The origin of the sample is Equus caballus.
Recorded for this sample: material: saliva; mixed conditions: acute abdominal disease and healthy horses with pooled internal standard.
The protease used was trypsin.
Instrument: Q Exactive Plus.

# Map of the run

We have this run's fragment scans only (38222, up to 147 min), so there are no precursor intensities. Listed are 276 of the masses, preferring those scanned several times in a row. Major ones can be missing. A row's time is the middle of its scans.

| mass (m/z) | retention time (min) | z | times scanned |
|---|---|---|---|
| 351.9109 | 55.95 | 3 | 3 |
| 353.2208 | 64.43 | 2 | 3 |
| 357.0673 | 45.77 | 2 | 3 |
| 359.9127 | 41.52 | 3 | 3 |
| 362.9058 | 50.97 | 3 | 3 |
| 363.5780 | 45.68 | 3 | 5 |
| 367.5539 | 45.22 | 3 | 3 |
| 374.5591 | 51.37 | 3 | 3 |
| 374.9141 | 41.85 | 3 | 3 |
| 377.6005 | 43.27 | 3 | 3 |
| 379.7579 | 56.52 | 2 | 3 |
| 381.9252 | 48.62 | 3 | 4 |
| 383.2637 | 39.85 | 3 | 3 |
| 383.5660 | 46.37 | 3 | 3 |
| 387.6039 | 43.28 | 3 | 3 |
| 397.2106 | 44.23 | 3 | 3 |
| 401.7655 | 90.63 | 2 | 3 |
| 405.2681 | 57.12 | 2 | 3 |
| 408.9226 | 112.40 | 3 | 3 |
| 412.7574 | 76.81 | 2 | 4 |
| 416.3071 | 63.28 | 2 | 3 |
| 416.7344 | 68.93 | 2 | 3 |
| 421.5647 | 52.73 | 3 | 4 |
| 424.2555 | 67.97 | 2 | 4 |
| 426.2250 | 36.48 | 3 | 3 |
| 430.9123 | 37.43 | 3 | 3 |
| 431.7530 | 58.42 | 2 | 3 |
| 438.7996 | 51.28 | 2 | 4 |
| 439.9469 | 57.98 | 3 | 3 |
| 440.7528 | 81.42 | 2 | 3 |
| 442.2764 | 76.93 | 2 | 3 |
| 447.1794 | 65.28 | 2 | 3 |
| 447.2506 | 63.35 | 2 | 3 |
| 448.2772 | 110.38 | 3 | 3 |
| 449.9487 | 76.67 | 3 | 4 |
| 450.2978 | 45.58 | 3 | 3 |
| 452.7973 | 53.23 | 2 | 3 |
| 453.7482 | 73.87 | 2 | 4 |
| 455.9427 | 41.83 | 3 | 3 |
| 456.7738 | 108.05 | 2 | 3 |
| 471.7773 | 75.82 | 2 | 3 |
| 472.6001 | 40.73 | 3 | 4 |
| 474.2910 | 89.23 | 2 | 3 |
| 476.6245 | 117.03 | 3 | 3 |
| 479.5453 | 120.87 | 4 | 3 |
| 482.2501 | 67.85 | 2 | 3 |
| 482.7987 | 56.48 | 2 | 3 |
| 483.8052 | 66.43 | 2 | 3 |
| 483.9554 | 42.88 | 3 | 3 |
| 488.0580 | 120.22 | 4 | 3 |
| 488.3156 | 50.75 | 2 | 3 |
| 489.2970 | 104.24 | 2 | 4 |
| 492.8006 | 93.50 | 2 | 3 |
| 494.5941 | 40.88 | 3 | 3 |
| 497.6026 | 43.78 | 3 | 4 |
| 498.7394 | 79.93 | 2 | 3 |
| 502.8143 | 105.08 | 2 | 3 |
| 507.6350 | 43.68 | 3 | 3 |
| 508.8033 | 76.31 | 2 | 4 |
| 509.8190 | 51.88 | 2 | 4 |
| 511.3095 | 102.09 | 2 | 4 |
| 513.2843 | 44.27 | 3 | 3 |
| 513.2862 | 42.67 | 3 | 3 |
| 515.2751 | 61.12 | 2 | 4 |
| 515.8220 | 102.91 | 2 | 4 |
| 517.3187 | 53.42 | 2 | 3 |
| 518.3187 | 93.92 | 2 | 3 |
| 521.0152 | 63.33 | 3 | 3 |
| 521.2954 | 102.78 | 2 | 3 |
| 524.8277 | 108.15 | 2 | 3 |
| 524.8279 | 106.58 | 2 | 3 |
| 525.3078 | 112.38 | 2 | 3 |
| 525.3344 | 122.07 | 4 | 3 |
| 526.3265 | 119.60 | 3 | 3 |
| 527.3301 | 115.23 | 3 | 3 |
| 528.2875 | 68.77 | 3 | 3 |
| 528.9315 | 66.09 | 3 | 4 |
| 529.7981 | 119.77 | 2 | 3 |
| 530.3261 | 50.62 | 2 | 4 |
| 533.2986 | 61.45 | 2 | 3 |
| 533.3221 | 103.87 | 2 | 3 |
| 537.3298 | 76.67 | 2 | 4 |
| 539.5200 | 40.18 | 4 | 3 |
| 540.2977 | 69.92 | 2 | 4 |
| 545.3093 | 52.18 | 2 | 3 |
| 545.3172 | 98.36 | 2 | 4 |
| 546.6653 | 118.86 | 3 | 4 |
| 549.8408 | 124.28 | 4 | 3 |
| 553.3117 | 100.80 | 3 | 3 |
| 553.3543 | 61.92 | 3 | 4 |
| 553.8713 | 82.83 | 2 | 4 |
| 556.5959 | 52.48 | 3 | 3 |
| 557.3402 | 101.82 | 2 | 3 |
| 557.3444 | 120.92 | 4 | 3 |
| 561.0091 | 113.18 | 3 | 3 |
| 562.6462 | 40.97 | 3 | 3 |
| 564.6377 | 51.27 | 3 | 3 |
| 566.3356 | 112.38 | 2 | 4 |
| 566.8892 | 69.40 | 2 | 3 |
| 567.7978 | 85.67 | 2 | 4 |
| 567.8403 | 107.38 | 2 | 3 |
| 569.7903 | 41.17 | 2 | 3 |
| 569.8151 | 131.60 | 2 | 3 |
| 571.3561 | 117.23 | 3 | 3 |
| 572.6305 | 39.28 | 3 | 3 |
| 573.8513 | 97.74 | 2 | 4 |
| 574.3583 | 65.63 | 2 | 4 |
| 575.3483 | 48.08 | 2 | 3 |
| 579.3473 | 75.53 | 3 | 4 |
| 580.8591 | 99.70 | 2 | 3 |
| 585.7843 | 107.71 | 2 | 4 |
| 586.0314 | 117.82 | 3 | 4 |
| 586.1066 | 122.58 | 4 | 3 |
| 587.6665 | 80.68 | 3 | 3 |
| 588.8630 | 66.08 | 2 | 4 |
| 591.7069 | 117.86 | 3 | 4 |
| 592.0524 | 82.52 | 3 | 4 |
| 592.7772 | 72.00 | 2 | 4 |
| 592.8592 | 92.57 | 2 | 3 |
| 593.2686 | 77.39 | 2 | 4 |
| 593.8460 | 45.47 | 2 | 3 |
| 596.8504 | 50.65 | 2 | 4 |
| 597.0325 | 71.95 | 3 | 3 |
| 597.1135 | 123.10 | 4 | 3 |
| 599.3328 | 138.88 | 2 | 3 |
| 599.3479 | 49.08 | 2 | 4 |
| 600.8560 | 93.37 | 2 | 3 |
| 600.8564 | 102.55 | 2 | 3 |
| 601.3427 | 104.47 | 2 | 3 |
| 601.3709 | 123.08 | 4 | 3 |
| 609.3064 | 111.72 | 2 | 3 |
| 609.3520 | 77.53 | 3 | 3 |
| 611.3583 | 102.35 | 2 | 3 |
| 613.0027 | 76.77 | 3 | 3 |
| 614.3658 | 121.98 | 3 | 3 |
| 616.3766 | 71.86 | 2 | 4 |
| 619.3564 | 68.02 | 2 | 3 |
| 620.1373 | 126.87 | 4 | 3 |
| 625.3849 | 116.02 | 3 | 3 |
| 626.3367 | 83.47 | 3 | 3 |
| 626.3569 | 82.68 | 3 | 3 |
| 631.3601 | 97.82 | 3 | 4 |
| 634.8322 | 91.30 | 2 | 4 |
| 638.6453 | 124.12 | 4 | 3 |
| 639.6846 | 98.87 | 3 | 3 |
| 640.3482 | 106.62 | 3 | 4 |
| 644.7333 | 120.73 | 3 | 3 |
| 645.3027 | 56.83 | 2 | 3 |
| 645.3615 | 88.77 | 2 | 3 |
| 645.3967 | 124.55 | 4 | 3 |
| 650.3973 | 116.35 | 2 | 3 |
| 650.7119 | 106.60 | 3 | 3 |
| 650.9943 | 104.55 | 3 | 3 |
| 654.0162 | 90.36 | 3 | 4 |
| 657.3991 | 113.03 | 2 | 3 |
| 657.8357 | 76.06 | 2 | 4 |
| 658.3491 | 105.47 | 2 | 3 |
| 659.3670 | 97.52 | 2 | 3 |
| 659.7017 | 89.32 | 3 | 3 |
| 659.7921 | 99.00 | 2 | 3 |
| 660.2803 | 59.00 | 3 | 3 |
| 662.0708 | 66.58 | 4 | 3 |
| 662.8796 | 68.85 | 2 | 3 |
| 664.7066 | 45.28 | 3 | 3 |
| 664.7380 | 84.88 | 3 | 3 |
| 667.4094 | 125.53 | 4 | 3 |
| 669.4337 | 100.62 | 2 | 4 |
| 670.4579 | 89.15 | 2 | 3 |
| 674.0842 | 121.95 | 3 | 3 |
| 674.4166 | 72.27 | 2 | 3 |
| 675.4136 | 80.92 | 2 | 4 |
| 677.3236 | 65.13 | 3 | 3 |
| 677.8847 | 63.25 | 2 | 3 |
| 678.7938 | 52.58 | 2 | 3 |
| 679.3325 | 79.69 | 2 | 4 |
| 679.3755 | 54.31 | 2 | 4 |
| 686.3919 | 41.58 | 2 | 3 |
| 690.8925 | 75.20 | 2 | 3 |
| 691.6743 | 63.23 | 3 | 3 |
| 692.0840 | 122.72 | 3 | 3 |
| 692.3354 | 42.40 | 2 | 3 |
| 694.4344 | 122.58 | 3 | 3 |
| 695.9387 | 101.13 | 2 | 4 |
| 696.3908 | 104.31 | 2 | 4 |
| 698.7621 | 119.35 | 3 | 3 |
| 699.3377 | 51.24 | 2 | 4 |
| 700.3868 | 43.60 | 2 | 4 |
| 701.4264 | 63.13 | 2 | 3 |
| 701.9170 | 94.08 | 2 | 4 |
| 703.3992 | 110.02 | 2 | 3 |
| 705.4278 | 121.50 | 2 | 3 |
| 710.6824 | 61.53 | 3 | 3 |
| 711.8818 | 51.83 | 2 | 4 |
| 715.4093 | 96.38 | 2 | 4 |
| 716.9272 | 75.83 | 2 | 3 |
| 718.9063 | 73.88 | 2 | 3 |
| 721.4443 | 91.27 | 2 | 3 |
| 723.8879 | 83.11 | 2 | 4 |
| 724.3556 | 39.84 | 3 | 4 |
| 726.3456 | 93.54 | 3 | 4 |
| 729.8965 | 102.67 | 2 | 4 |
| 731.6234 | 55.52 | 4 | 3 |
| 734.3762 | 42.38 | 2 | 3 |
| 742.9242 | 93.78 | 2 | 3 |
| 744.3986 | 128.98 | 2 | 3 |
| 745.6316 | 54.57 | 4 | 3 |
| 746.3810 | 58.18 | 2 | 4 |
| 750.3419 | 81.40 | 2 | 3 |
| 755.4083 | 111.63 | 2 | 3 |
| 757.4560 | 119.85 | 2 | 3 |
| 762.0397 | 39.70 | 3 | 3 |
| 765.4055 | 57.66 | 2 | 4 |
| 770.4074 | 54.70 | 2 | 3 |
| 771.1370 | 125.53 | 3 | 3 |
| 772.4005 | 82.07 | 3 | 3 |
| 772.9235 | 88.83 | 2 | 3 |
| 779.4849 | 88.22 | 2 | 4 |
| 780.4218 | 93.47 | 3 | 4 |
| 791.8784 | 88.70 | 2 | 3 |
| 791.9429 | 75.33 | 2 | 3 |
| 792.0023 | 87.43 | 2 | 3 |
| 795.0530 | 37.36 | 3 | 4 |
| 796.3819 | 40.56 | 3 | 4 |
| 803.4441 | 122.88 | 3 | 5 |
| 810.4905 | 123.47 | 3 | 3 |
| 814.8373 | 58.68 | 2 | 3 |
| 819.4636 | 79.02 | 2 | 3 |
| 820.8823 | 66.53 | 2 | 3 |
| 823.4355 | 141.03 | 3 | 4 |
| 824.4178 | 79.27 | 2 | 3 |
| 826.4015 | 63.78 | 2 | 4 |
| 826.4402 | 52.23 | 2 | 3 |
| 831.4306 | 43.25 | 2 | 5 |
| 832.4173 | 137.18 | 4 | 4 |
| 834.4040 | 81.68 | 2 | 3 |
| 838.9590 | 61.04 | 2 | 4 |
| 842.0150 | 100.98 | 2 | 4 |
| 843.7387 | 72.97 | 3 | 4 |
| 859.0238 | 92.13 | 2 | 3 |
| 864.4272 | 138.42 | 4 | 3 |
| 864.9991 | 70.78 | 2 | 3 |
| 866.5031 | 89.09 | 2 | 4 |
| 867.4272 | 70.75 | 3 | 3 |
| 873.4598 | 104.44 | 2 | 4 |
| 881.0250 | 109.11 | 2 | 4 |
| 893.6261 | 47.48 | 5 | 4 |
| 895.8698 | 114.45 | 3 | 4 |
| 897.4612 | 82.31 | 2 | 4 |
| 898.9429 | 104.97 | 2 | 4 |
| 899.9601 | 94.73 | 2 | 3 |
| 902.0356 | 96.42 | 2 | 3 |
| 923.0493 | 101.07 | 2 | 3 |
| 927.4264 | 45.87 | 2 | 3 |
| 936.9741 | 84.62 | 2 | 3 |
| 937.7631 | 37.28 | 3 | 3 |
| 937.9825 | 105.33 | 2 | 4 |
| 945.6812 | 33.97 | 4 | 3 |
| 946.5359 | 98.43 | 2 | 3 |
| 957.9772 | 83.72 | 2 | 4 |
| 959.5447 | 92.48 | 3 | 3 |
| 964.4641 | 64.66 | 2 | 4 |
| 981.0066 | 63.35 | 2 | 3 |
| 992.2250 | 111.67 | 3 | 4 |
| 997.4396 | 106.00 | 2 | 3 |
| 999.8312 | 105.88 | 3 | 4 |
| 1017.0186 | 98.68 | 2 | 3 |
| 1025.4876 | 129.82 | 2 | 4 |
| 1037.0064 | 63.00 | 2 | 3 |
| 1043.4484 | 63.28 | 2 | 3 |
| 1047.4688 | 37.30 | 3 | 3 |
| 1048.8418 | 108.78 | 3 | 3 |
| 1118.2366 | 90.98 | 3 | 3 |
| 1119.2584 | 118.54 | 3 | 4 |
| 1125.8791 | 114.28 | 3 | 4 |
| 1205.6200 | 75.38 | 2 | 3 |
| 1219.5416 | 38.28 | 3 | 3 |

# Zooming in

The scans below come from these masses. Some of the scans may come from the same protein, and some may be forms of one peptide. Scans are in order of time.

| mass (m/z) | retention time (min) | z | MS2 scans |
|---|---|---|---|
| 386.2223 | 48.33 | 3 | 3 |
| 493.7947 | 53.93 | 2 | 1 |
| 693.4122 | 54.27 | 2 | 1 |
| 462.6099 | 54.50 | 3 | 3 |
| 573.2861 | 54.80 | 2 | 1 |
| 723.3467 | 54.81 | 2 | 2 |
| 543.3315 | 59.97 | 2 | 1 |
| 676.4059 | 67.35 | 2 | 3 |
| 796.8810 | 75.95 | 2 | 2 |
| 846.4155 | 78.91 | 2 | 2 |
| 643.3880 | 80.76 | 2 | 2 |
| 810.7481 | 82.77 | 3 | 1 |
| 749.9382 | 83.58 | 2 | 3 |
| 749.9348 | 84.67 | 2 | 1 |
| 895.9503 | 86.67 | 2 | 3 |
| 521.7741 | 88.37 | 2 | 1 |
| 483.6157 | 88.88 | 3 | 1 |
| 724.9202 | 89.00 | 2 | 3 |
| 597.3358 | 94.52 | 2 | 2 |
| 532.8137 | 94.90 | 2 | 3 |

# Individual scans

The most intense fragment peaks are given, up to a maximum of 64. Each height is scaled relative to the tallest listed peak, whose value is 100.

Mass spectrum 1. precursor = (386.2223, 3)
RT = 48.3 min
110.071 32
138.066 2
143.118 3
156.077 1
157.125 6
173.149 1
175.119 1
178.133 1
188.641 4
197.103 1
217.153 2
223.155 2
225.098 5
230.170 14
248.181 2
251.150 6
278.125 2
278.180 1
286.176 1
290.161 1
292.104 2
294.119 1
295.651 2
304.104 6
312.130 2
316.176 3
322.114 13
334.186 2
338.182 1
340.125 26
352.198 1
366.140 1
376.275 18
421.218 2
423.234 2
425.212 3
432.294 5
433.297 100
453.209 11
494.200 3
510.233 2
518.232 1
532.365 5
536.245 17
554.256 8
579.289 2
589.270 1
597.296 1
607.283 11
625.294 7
ID: DSHLTAVGK[TMT6plex]
P(correct): 0.99
Other candidates: none
Protein: Deoxyribonuclease-1 (DNASE1, Q4AEE3)
Fragment matches:
433.297 y2
110.071 imm(H)
340.125 b3
376.275 y1
536.245 b5-H2O
230.170 tag ion
322.114 b3-H2O
607.283 b6-H2O
453.209 b4
554.256 b5
625.294 b6
251.150 internal HL
225.098 internal SH
532.365 y3
188.641 y1++
425.212 a4
334.186 internal HLT-H2O
223.155 internal HL-CO
217.153 y2++
312.130 a3
423.234 internal HLTA
338.182 internal SHL
597.296 a6
352.198 internal HLT
286.176 internal LTA
197.103 internal SH-CO

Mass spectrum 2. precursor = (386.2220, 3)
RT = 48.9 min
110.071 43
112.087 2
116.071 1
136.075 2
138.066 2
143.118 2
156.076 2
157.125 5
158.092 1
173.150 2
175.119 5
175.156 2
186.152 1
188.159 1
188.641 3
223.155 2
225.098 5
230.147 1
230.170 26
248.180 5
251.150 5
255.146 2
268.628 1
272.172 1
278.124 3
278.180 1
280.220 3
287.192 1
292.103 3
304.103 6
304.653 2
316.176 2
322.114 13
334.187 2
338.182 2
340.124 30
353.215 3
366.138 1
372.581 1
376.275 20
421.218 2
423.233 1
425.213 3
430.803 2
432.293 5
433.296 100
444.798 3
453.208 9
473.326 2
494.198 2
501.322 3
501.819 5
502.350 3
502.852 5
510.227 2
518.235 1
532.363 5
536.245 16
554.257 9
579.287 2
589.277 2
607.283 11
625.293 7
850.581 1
The same precursor as scan 1. Shared peaks include that scan's b3, b4, b5, b6, y1, y1++, y2 and y3.
ID: DSHLTAVGK[TMT6plex]
P(correct): 0.99
Other candidates: none
Protein: Deoxyribonuclease-1 (DNASE1, Q4AEE3)
Fragment matches:
433.296 y2
110.071 imm(H)
340.124 b3
230.170 tag ion
376.275 y1
536.245 b5-H2O
322.114 b3-H2O
607.283 b6-H2O
453.208 b4
554.257 b5
625.293 b6
225.098 internal SH
251.150 internal HL
532.363 y3
425.213 a4
188.641 y1++
223.155 internal HL-CO
338.182 internal SHL
268.628 b5-H2O++
423.233 internal HLTA

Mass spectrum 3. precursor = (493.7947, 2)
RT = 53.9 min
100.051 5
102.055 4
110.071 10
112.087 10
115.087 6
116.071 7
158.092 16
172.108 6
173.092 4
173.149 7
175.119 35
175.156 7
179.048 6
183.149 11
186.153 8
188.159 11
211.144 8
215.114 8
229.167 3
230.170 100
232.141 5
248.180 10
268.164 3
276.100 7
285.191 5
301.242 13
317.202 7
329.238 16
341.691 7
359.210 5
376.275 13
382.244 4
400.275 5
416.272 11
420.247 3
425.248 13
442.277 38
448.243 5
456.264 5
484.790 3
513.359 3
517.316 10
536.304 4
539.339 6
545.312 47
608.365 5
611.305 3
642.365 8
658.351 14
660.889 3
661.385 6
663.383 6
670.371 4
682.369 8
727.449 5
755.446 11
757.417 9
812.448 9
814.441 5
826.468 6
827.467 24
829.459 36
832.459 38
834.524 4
ID: [TMT6plex]-VSEPLGR
P(correct): 0.99
Other candidates: none
Protein: Deoxyribonuclease-1 (DNASE1, Q4AEE3)
Fragment matches:
230.170 tag ion
545.312 b3
442.277 y4
175.119 y1
158.092 y1-NH3
329.238 b1
658.351 y6
301.242 a1
425.248 y4-NH3
755.446 b5
416.272 b2
517.316 a3
112.087 imm(R-NH3)
642.365 b4
215.114 y2-NH3
727.449 a5
232.141 y2
102.055 imm(E)
484.790 precursor-H2O++
268.164 internal PLG

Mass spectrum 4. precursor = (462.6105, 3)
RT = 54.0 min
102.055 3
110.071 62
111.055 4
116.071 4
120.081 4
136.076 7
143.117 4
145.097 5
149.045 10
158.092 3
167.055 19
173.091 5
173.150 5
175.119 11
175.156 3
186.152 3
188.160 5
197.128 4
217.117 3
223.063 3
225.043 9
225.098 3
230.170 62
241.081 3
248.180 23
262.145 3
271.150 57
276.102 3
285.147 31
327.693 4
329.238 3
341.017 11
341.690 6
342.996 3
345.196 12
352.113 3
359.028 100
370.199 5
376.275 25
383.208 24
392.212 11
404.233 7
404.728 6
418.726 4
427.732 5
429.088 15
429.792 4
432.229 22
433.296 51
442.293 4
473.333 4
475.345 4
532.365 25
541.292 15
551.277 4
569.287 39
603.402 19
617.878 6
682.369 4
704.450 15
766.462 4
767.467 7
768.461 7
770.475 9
Relative to scan 1, the neutral mass is about 229.16 Da heavier. The peaks in common include that scan's y1, y2 and y3. Shifted by that mass: scan 1's b3 to 569.287, b4 to 682.369.
ID: [TMT6plex]-DSHLTAVGK[TMT6plex]
P(correct): 0.99
Other candidates: none
Protein: Deoxyribonuclease-1 (DNASE1, Q4AEE3)
Fragment matches:
110.071 imm(H)
230.170 tag ion
433.296 y2
569.287 b3
285.147 b3++
532.365 y3
376.275 y1
383.208 b5-H2O++
432.229 b2
603.402 y4
704.450 y5
541.292 a3
345.196 b1
392.212 b5++
404.233 a2
341.690 b4++
173.091 internal TA
427.732 b6++
145.097 internal TA-CO
418.726 b6-H2O++
551.277 b3-H2O
682.369 b4
225.098 internal SH

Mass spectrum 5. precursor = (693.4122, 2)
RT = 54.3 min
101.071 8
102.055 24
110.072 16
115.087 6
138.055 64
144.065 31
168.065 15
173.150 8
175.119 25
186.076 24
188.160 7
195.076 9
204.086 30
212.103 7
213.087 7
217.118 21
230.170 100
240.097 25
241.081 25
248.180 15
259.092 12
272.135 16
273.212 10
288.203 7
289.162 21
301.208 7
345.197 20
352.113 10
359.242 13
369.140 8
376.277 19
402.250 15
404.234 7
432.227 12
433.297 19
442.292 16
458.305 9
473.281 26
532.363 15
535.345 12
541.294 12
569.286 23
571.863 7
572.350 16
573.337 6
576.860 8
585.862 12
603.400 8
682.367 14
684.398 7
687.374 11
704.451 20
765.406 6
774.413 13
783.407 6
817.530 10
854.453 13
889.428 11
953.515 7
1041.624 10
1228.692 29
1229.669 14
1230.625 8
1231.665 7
Same neutral mass as scan 4, at another charge and at about the same time. Recurring here: scan 4's b2, b3, b4, y1, y2, y3, y4 and y5.
ID: [TMT6plex]-DSHLTAVGK[TMT6plex]
P(correct): 0.99
Other candidates: none
Protein: Deoxyribonuclease-1 (DNASE1, Q4AEE3)
Fragment matches:
230.170 tag ion
569.286 b3
704.451 y5
345.197 b1
376.277 y1
433.297 y2
110.072 imm(H)
532.363 y3
682.367 b4
854.453 b6
432.227 b2
541.294 a3
1041.624 y8
817.530 y6
603.400 y4
684.398 precursor-H2O++
404.234 a2
953.515 b7
783.407 b5
765.406 b5-H2O

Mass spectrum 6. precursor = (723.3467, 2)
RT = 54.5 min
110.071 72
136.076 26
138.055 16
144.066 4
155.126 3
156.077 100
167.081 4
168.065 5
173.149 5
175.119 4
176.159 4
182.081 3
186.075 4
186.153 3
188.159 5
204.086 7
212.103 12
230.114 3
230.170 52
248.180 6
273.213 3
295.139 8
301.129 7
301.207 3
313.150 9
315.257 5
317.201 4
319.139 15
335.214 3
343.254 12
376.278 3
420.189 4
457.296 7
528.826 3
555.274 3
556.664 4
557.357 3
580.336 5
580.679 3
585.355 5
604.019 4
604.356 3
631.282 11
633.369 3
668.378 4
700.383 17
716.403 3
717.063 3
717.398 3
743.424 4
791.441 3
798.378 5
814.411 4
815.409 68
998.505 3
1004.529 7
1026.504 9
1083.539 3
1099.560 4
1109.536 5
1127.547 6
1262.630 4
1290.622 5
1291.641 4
ID: [TMT6plex]-LNQDDPNTYH
P(correct): 0.99
Other candidates: none
Protein: Deoxyribonuclease-1 (DNASE1, Q4AEE3)
Fragment matches:
156.077 y1
110.071 imm(H)
815.409 b5
230.170 tag ion
136.076 imm(Y)
700.383 b4
319.139 y2
343.254 b1
212.103 internal PN
631.282 y5
313.150 internal PNT
1026.504 b7
295.139 internal PNT-H2O
301.129 y2-H2O
457.296 b2
1127.547 b8
315.257 a1
1290.622 b9
585.355 b3
798.378 b5-NH3
1109.536 b8-H2O
1099.560 a8
420.189 y3
998.505 a7
557.357 a3

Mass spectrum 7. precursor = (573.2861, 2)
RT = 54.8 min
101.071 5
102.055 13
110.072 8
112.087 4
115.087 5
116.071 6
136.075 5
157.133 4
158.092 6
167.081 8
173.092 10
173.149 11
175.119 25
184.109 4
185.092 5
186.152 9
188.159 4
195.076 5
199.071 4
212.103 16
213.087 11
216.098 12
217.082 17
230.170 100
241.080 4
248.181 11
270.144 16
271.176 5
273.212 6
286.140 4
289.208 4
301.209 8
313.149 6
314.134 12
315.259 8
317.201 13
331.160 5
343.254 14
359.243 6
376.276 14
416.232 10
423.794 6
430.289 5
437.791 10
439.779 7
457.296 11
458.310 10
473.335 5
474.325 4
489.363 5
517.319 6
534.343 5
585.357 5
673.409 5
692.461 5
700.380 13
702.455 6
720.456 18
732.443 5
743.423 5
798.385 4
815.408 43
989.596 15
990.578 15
Compared with scan 6, this peptide measures about 300.12 Da lighter. Shared peaks include scan 6's b1, b2, b3, b4 and b5. Shifted by that mass: that scan's y5 to 331.160 (y3 here).
ID: [TMT6plex]-LNQDDPNT
P(correct): 0.98
Other candidates: none
Protein: Deoxyribonuclease-1 (DNASE1, Q4AEE3)
Fragment matches:
230.170 tag ion
815.408 b5
217.082 y2-NH3
343.254 b1
700.380 b4
102.055 y1-H2O
216.098 y2-H2O
314.134 y3-NH3
457.296 b2
315.259 a1
313.149 y3-H2O
331.160 y3
101.071 imm(Q)
585.357 b3
798.385 b5-NH3

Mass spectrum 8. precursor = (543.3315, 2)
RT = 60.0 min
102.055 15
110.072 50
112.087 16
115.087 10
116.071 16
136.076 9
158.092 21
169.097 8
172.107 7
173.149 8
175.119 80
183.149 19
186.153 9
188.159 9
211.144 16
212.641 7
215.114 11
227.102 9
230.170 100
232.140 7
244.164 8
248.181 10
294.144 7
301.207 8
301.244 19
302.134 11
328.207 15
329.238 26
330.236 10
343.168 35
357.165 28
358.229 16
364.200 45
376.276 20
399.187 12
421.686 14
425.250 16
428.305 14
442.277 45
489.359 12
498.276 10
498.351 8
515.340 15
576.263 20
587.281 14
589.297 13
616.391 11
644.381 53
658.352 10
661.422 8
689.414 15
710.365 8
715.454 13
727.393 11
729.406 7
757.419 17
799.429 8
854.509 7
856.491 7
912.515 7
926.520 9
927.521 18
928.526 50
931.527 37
Relative to scan 3, the neutral mass is about 99.07 Da heavier. Shared peaks include scan 3's b1, y1, y2, y4 and y6. Moved by the same mass: that scan's b2 to 515.340 (b3 here), b3 to 644.381 (b4 here).
ID: [TMT6plex]-VVSEPLGR
P(correct): 0.99
Other candidates: none
Protein: Deoxyribonuclease-1 (DNASE1, Q4AEE3)
Fragment matches:
230.170 tag ion
175.119 y1
644.381 b4
442.277 y4
329.238 b1
158.092 y1-NH3
301.244 a1
757.419 y7
112.087 imm(R-NH3)
425.250 y4-NH3
102.055 imm(E)
515.340 b3
428.305 b2
616.391 a4
215.114 y2-NH3
658.352 y6
232.140 y2

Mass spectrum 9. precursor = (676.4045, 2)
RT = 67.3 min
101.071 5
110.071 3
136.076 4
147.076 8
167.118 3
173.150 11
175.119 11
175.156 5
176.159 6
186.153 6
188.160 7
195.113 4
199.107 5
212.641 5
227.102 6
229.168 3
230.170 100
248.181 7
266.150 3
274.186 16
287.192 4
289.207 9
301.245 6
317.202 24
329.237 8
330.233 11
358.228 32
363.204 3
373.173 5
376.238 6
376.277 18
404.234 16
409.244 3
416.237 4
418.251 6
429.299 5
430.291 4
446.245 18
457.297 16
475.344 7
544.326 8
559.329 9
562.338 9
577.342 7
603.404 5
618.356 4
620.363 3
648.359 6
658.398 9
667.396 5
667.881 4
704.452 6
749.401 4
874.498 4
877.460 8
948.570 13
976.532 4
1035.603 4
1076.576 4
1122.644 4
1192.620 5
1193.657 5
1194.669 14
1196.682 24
ID: [TMT6plex]-SSPFTQVK[TMT6plex]
P(correct): 0.99
Other candidates: none
Protein: Deoxyribonuclease-1 (DNASE1, Q4AEE3)
Fragment matches:
230.170 tag ion
317.202 b1
376.277 y1
404.234 b2
948.570 y6
289.207 a1
877.460 b6
475.344 y2
704.452 y4
376.238 a2
648.359 b4
101.071 imm(Q)
667.396 precursor-H2O++
603.404 y3
976.532 b7
667.881 precursor-NH3++
749.401 b5
1035.603 y7
620.363 a4

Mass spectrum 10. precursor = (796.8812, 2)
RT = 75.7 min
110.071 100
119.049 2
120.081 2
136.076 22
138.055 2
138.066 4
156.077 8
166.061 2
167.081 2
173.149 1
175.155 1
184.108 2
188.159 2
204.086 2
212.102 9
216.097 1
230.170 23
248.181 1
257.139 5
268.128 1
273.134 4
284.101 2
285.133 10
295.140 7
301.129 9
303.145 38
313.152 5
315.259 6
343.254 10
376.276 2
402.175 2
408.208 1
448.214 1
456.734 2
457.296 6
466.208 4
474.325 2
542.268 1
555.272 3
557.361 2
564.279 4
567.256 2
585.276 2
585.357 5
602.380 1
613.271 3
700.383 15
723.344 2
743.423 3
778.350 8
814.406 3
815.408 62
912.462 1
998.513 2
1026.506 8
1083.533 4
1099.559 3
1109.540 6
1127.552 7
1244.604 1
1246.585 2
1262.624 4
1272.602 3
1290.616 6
Compared with scan 6, this peptide measures about 147.07 Da heavier. Shared peaks include scan 6's b1, b2, b3, b4, b5, b7, b8 and b9. Moved by the same mass: that scan's y1 to 303.145 (y2 here), y2 to 466.208 (y3 here), y3 to 567.256 (y4 here), y5 to 778.350 (y6 here).
ID: [TMT6plex]-LNQDDPNTYHF
P(correct): 0.99
Other candidates: none
Protein: Deoxyribonuclease-1 (DNASE1, Q4AEE3)
Fragment matches:
110.071 imm(H)
815.408 b5
303.145 y2
230.170 tag ion
136.076 imm(Y)
700.383 b4
285.133 y2-H2O
343.254 b1
301.129 internal YH
212.102 internal PN
1026.506 b7
778.350 y6
1127.552 b8
295.140 internal PNT-H2O
1109.540 b8-H2O
457.296 b2
315.259 a1
1290.616 b9
313.152 internal PNT
585.357 b3
1262.624 a9
273.134 internal YH-CO
466.208 y3
1099.559 a8
613.271 internal PNTYH
1272.602 b9-H2O
557.361 a3
184.108 internal PN-CO
567.256 y4
998.513 a7
120.081 imm(F)
402.175 internal TYH
912.462 b6
216.097 internal NT

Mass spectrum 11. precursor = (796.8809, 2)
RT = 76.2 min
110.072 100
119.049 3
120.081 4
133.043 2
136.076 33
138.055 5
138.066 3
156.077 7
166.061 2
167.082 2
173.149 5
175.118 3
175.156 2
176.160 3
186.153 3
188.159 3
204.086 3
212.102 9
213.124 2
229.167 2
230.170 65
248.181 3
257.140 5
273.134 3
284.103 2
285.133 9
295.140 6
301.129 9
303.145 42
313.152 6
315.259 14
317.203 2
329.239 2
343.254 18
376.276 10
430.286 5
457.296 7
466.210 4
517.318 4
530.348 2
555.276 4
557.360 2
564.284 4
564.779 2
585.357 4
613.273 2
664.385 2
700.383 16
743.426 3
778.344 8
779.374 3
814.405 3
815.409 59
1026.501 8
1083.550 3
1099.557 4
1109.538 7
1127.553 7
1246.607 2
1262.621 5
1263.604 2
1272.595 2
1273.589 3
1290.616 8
The same precursor as scan 10. Shared peaks include that scan's b4, b5, b7, b8, b9, y2, y3 and y6.
ID: [TMT6plex]-LNQDDPNTYHF
P(correct): 0.99
Other candidates: none
Protein: Deoxyribonuclease-1 (DNASE1, Q4AEE3)
Fragment matches:
110.072 imm(H)
230.170 tag ion
815.409 b5
303.145 y2
136.076 imm(Y)
343.254 b1
700.383 b4
315.259 a1
212.102 internal PN
285.133 y2-H2O
301.129 internal YH
778.344 y6
1026.501 b7
1290.616 b9
1127.553 b8
457.296 b2
1109.538 b8-H2O
295.140 internal PNT-H2O
313.152 internal PNT
1262.621 a9
585.357 b3
466.210 y3
1099.557 a8
120.081 imm(F)
273.134 internal YH-CO
1273.589 b9-NH3
557.360 a3
613.273 internal PNTYH
1272.595 b9-H2O

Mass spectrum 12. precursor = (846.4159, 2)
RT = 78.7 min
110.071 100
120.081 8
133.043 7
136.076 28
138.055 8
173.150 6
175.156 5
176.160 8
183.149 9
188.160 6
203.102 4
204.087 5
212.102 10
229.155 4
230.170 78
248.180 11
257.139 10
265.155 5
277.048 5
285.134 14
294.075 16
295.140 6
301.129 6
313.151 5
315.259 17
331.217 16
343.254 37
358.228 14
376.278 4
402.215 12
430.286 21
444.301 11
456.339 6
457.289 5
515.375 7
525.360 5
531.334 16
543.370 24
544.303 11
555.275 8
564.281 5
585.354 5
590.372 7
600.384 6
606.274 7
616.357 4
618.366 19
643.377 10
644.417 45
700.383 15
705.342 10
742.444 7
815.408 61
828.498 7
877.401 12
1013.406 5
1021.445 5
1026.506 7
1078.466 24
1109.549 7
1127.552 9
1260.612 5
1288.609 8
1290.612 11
Against scan 10, the neutral mass is about 99.07 Da heavier. The peaks in common include scan 10's b1, b3, b4, b5, b7, b8 and b9. Moved by the same mass: that scan's y2 to 402.215 (y3 here).
ID: [TMT6plex]-LNQDDPNTYHFV
P(correct): 0.99
Other candidates: none
Protein: Deoxyribonuclease-1 (DNASE1, Q4AEE3)
Fragment matches:
110.071 imm(H)
230.170 tag ion
815.408 b5
343.254 b1
136.076 imm(Y)
315.259 a1
700.383 b4
402.215 y3
1290.612 b9
705.342 b10-H2O++
1127.552 b8
120.081 imm(F)
1109.549 b8-H2O
1026.506 b7
295.140 internal PNT-H2O
313.151 internal PNT
265.155 y2
585.354 b3

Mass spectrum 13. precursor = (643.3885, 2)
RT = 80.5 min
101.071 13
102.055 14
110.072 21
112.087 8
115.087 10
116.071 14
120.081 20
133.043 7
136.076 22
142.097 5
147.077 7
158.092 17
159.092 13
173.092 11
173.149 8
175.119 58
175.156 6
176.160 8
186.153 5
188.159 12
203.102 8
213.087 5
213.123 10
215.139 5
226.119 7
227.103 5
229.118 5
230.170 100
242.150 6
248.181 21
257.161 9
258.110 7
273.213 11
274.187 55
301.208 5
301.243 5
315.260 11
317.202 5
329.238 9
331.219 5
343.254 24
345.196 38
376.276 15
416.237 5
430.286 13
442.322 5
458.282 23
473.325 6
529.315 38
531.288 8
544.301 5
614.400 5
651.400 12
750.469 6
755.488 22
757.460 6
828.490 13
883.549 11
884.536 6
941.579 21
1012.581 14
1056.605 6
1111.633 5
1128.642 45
ID: [TMT6plex]-DIALIQEVR
P(correct): 0.99
Other candidates: none
Protein: Deoxyribonuclease-1 (DNASE1, Q4AEE3)
Fragment matches:
230.170 tag ion
175.119 y1
274.187 y2
345.196 b1
529.315 b3
458.282 b2
755.488 b5
941.579 y8
158.092 y1-NH3
102.055 imm(E)
1012.581 b7
101.071 imm(Q)
828.490 y7
430.286 a2
883.549 b6
257.161 y2-NH3
112.087 imm(R-NH3)
531.288 y4
757.460 y6
317.202 a1

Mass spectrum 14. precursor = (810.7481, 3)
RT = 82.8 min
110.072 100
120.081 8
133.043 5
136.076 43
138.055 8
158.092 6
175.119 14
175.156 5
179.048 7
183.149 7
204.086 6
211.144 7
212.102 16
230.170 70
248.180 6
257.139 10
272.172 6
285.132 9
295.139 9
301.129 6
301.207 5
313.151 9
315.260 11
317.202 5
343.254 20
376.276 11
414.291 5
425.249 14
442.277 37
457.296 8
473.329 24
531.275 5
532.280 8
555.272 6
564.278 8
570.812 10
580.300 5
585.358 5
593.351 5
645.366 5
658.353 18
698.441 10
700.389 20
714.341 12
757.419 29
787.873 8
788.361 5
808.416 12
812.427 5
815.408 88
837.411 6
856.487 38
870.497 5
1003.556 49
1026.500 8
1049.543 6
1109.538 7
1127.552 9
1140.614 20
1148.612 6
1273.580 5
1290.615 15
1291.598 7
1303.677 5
Compared with scan 12, this peptide measures about 738.41 Da heavier. Recurring here: that scan's b1, b3, b4, b5, b7, b8 and b9. Moved by the same mass: that scan's y2 to 1003.556 (y9 here), y3 to 1140.614 (y10 here).
ID: [TMT6plex]-LNQDDPNTYHFVVSEPLGR
P(correct): 0.99
Other candidates: none
Protein: Deoxyribonuclease-1 (DNASE1, Q4AEE3)
Fragment matches:
110.072 imm(H)
815.408 b5
230.170 tag ion
1003.556 y9
136.076 imm(Y)
856.487 y8
442.277 y4
757.419 y7
700.389 b4
1140.614 y10
343.254 b1
658.353 y6
212.102 internal PN
1290.615 b9
425.249 y4-NH3
175.119 y1
808.416 y14++
714.341 b10++
315.260 a1
570.812 y10++
257.139 internal HF-CO
295.139 internal PNT-H2O
285.132 internal HF
1127.552 b8
313.151 internal PNT
1026.500 b7
787.873 b11++
120.081 imm(F)
457.296 b2
1109.538 b8-H2O
183.149 internal PL-CO
211.144 internal PL
837.411 b12++
301.129 internal YH
158.092 y1-NH3
1303.677 y11
585.358 b3
1273.580 b9-NH3

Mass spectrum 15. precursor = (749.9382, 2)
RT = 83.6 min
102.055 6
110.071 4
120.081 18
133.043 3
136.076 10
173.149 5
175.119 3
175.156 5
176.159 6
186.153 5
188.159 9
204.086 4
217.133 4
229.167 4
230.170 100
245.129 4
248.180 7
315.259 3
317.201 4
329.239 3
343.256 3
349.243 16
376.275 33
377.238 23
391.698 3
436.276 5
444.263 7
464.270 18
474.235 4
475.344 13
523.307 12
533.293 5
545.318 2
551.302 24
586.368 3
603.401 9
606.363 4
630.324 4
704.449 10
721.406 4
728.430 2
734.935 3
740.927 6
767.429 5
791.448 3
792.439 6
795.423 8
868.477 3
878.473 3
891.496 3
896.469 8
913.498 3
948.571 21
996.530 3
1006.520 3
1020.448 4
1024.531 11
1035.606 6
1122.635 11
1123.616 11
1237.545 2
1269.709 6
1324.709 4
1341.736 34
Against scan 9, this peptide measures about 147.07 Da heavier. Shared peaks include that scan's y1, y2, y3, y4, y6 and y7. Shifted by that mass: scan 9's b1 to 464.270 (b2 here), b2 to 551.302 (b3 here), b4 to 795.423 (b5 here), b5 to 896.469 (b6 here), b6 to 1024.531 (b7 here).
ID: [TMT6plex]-FSSPFTQVK[TMT6plex]
P(correct): 0.99
Other candidates: none
Protein: Deoxyribonuclease-1 (DNASE1, Q4AEE3)
Fragment matches:
230.170 tag ion
376.275 y1
551.302 b3
377.238 b1
948.571 y6
120.081 imm(F)
464.270 b2
349.243 a1
475.344 y2
523.307 a3
1024.531 b7
1122.635 y8
704.449 y4
603.401 y3
795.423 b5
896.469 b6
1035.606 y7
740.927 precursor-H2O++
436.276 a2
533.293 b3-H2O
767.429 a5
217.133 internal PF-CO
245.129 internal PF
474.235 internal PFTQ
996.530 a7
868.477 a6
1006.520 b7-H2O

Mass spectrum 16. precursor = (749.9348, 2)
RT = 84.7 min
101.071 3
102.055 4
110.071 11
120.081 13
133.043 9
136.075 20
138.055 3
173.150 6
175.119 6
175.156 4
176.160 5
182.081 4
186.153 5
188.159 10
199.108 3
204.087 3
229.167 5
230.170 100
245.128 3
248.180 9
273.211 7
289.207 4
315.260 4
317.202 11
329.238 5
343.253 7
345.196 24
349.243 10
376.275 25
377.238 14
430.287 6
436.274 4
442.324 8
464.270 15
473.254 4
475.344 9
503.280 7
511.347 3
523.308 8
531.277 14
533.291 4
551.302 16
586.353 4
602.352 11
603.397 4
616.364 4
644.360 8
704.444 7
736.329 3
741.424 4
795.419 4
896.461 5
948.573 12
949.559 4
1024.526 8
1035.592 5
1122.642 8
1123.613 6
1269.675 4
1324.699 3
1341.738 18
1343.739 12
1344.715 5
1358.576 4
Same precursor as scan 15. Shared peaks include that scan's b7, y1, y2, y3, y4, y6, y7 and y8.
ID: [TMT6plex]-FSSPFTQVK[TMT6plex]
P(correct): 0.99
Other candidates: none
Protein: Deoxyribonuclease-1 (DNASE1, Q4AEE3)
Fragment matches:
230.170 tag ion
376.275 y1
551.302 b3
464.270 b2
377.238 b1
120.081 imm(F)
948.573 y6
349.243 a1
475.344 y2
523.308 a3
1024.526 b7
1122.642 y8
704.444 y4
1123.613 b8
896.461 b6
1035.592 y7
533.291 b3-H2O
795.419 b5
603.397 y3
741.424 precursor-NH3++
436.274 a2
101.071 imm(Q)

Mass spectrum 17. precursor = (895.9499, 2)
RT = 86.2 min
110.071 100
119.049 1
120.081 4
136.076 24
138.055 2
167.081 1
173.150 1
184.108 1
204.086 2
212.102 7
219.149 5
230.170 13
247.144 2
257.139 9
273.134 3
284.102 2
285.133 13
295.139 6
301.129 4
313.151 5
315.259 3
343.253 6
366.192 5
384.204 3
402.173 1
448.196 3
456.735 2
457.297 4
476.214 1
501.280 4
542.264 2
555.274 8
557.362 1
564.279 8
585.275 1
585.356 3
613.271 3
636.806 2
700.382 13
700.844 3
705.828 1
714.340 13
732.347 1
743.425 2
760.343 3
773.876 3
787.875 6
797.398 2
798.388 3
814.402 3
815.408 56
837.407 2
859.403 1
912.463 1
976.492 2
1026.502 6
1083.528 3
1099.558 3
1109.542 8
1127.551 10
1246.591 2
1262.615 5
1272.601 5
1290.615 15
Compared with scan 12, this peptide measures about 99.07 Da heavier. The peaks in common include scan 12's b1, b3, b4, b5, b7, b8 and b9. Shifted by that mass: that scan's y3 to 501.280 (y4 here).
ID: [TMT6plex]-LNQDDPNTYHFVV
P(correct): 0.99
Other candidates: none
Protein: Deoxyribonuclease-1 (DNASE1, Q4AEE3)
Fragment matches:
110.071 imm(H)
815.408 b5
136.076 imm(Y)
1290.615 b9
714.340 b10++
700.382 b4
285.133 internal HF
230.170 tag ion
1127.551 b8
257.139 internal HF-CO
1109.542 b8-H2O
212.102 internal PN
343.253 b1
1026.502 b7
295.139 internal PNT-H2O
787.875 b11++
1262.615 a9
1272.601 b9-H2O
313.151 internal PNT
219.149 internal FV-CO
501.280 y4
301.129 internal YH
120.081 imm(F)
457.297 b2
613.271 internal PNTYH
315.259 a1
585.356 b3
384.204 internal HFV
273.134 internal YH-CO
798.388 b5-NH3
448.196 internal YHF
760.343 internal PNTYHF
1099.558 a8
247.144 internal FV
976.492 y8
797.398 b5-H2O
837.407 b12++
557.362 a3
912.463 b6
705.828 b10-NH3++
184.108 internal PN-CO
476.214 internal PNTY

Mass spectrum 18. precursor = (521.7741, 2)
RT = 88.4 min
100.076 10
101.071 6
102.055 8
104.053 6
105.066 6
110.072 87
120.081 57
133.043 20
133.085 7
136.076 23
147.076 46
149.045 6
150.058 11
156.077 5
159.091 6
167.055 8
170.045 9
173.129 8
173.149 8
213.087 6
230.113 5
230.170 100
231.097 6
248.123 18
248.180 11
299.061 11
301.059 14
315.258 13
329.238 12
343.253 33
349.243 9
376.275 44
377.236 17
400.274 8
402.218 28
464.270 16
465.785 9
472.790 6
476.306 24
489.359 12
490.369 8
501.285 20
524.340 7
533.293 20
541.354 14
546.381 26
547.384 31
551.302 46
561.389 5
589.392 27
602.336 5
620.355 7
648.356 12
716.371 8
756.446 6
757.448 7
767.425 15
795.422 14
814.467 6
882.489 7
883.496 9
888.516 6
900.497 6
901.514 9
Against scan 16, this peptide measures about 456.32 Da lighter. Shared peaks include that scan's b1, b2, b3 and b5. Shifted by that mass: that scan's y3 to 147.076 (y1 here), y4 to 248.123 (y2 here).
ID: [TMT6plex]-FSSPFTQ
P(correct): 0.99
Other candidates: none
Protein: Deoxyribonuclease-1 (DNASE1, Q4AEE3)
Fragment matches:
230.170 tag ion
120.081 imm(F)
147.076 y1
551.302 b3
533.293 b3-H2O
248.123 y2
377.236 b1
464.270 b2
767.425 a5
795.422 b5
648.356 b4
349.243 a1
231.097 y2-NH3
101.071 imm(Q)
230.113 y2-H2O

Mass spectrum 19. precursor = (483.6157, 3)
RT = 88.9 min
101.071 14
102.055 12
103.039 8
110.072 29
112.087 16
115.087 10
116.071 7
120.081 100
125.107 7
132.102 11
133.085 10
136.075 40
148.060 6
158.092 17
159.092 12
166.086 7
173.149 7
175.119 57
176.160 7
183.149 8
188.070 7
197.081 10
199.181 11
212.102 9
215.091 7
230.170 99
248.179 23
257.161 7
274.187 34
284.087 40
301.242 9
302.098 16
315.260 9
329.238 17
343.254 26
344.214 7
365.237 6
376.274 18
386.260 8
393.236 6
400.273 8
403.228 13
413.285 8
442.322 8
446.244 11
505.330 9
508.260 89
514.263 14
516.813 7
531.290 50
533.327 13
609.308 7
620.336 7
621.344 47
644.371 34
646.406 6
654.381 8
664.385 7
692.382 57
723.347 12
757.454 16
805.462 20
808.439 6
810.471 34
Relative to scan 13, this peptide measures about 163.06 Da heavier. The peaks in common include that scan's y1, y2, y4 and y6. Moved by the same mass: scan 13's b1 to 508.260 (b2 here), b2 to 621.344 (b3 here), b3 to 692.382 (b4 here).
ID: [TMT6plex]-YDIALIQEVR
P(correct): 0.99
Other candidates: none
Protein: Deoxyribonuclease-1 (DNASE1, Q4AEE3)
Fragment matches:
230.170 tag ion
508.260 b2
692.382 b4
175.119 y1
531.290 y4
621.344 b3
136.075 imm(Y)
644.371 y5
274.187 y2
805.462 b5
158.092 y1-NH3
112.087 imm(R-NH3)
757.454 y6
514.263 y4-NH3
101.071 imm(Q)
403.228 y3
102.055 imm(E)
257.161 y2-NH3
664.385 a4
365.237 a1
393.236 b1

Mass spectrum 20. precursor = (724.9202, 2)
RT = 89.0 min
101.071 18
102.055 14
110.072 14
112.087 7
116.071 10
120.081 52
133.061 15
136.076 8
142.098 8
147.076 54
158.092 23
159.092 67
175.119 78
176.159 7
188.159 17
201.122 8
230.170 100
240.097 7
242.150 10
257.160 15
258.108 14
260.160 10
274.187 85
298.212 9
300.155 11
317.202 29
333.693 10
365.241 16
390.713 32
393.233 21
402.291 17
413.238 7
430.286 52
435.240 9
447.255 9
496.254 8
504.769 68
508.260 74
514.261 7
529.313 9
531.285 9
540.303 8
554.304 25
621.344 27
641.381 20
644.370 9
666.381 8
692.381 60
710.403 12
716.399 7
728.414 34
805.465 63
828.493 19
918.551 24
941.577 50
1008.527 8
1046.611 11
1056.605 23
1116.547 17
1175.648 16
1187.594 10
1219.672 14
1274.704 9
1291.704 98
The same neutral mass as scan 19, in a different charge state and at about the same time. Shared peaks include that scan's b2, b3, b4, b5, y1, y2, y4 and y5.
ID: [TMT6plex]-YDIALIQEVR
P(correct): 0.99
Other candidates: none
Protein: Deoxyribonuclease-1 (DNASE1, Q4AEE3)
Fragment matches:
230.170 tag ion
274.187 y2
175.119 y1
508.260 b2
805.465 b5
692.381 b4
941.577 y8
621.344 b3
918.551 b6
158.092 y1-NH3
1056.605 y9
393.233 b1
828.493 y7
101.071 imm(Q)
365.241 a1
1175.648 b8
257.160 y2-NH3
102.055 imm(E)
258.108 internal QE
300.155 internal DIA
1046.611 b7
242.150 internal IQ
644.370 y5
531.285 y4
298.212 internal IAL
136.076 imm(Y)
514.261 y4-NH3
413.238 internal DIAL
240.097 internal QE-H2O
112.087 imm(R-NH3)
716.399 precursor-NH3++

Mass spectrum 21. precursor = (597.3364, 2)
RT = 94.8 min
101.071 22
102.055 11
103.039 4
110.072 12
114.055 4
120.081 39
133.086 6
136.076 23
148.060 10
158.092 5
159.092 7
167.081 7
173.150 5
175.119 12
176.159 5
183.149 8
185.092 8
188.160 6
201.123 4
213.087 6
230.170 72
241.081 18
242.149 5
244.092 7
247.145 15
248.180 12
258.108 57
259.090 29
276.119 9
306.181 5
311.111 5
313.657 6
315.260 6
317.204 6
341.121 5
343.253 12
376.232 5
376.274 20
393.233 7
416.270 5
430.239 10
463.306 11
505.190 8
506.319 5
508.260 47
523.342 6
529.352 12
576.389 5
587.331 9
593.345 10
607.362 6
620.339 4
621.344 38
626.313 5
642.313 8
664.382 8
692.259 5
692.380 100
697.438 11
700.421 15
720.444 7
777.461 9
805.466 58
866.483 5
Relative to scan 19, this peptide measures about 255.17 Da lighter. Recurring here: scan 19's b1, b2, b3, b4 and b5. Moved by the same mass: that scan's y3 to 148.060 (y1 here), y4 to 276.119 (y2 here).
ID: [TMT6plex]-YDIALIQE
P(correct): 0.99
Other candidates: none
Protein: Deoxyribonuclease-1 (DNASE1, Q4AEE3)
Fragment matches:
692.380 b4
230.170 tag ion
805.466 b5
258.108 y2-H2O
508.260 b2
621.344 b3
259.090 y2-NH3
136.076 imm(Y)
101.071 imm(Q)
102.055 imm(E)
593.345 a3
148.060 y1
276.119 y2
664.382 a4
393.233 b1
242.149 internal IQ

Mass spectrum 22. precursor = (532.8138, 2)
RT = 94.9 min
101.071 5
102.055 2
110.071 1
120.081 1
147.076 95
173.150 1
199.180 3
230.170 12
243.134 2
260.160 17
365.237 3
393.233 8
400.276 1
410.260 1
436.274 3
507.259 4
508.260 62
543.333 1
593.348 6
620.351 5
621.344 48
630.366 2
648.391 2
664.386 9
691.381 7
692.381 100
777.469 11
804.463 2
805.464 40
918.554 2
Relative to scan 21, this peptide measures about 129.05 Da lighter. The peaks in common include that scan's b1, b2, b3, b4 and b5. Shifted by that mass: scan 21's y2 to 147.076 (y1 here).
ID: [TMT6plex]-YDIALIQ
P(correct): 0.99
Other candidates: none
Protein: Deoxyribonuclease-1 (DNASE1, Q4AEE3)
Fragment matches:
692.381 b4
147.076 y1
508.260 b2
621.344 b3
805.464 b5
260.160 y2
230.170 tag ion
777.469 a5
664.386 a4
393.233 b1
593.348 a3
101.071 imm(Q)
365.237 a1
918.554 b6
243.134 y2-NH3

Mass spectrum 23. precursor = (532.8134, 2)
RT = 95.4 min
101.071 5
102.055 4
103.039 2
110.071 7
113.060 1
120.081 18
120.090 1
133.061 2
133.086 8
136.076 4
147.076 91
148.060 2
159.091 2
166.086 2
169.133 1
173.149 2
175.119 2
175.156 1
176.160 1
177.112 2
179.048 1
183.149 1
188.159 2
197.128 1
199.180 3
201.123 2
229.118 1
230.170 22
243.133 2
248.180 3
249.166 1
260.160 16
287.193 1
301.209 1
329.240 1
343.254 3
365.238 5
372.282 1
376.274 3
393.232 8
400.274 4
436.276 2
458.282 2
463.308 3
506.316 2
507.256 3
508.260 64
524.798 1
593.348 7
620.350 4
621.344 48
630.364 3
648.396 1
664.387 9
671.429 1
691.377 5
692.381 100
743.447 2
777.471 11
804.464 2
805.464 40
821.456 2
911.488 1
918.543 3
Same precursor as scan 22. Shared peaks include scan 22's b1, b2, b3, b4, b5, b6, y1 and y2.
ID: [TMT6plex]-YDIALIQ
P(correct): 0.95
Other candidates: none
Protein: Deoxyribonuclease-1 (DNASE1, Q4AEE3)
Fragment matches:
692.381 b4
147.076 y1
508.260 b2
621.344 b3
805.464 b5
230.170 tag ion
260.160 y2
777.471 a5
664.387 a4
393.232 b1
593.348 a3
101.071 imm(Q)
365.238 a1
136.076 imm(Y)
918.543 b6
201.123 internal DI-CO
243.133 y2-NH3
229.118 internal DI

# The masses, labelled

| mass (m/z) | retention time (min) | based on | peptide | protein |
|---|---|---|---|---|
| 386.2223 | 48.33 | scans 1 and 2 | DSHLTAVGK[TMT6plex] | DNASE1 |
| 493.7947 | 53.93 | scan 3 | [TMT6plex]-VSEPLGR | DNASE1 |
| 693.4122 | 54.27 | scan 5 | [TMT6plex]-DSHLTAVGK[TMT6plex] | DNASE1 |
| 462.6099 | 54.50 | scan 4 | [TMT6plex]-DSHLTAVGK[TMT6plex] | DNASE1 |
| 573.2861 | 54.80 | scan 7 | [TMT6plex]-LNQDDPNT | DNASE1 |
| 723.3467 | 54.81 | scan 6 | [TMT6plex]-LNQDDPNTYH | DNASE1 |
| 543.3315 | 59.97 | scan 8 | [TMT6plex]-VVSEPLGR | DNASE1 |
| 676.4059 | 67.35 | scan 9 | [TMT6plex]-SSPFTQVK[TMT6plex] | DNASE1 |
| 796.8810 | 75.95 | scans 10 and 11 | [TMT6plex]-LNQDDPNTYHF | DNASE1 |
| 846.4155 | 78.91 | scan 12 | [TMT6plex]-LNQDDPNTYHFV | DNASE1 |
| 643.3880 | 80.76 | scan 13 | [TMT6plex]-DIALIQEVR | DNASE1 |
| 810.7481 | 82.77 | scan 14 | [TMT6plex]-LNQDDPNTYHFVVSEPLGR | DNASE1 |
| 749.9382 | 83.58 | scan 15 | [TMT6plex]-FSSPFTQVK[TMT6plex] | DNASE1 |
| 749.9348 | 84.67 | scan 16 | [TMT6plex]-FSSPFTQVK[TMT6plex] | DNASE1 |
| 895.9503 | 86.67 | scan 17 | [TMT6plex]-LNQDDPNTYHFVV | DNASE1 |
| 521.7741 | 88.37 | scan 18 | [TMT6plex]-FSSPFTQ | DNASE1 |
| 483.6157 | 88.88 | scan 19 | [TMT6plex]-YDIALIQEVR | DNASE1 |
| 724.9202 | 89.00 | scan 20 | [TMT6plex]-YDIALIQEVR | DNASE1 |
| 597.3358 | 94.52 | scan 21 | [TMT6plex]-YDIALIQE | DNASE1 |
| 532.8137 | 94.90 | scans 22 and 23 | [TMT6plex]-YDIALIQ | DNASE1 |

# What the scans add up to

- Scans 1, 2, 3, 4, 5, 6, 7, 8, 9, 10, 11, 12, 13, 14, 15, 16, 17, 18, 19, 20, 21, 22 and 23: 16 peptides of Deoxyribonuclease-1 (DNASE1, Q4AEE3). These scans cover residues 54-72, 77-95 and 140-148 of its 282 residues.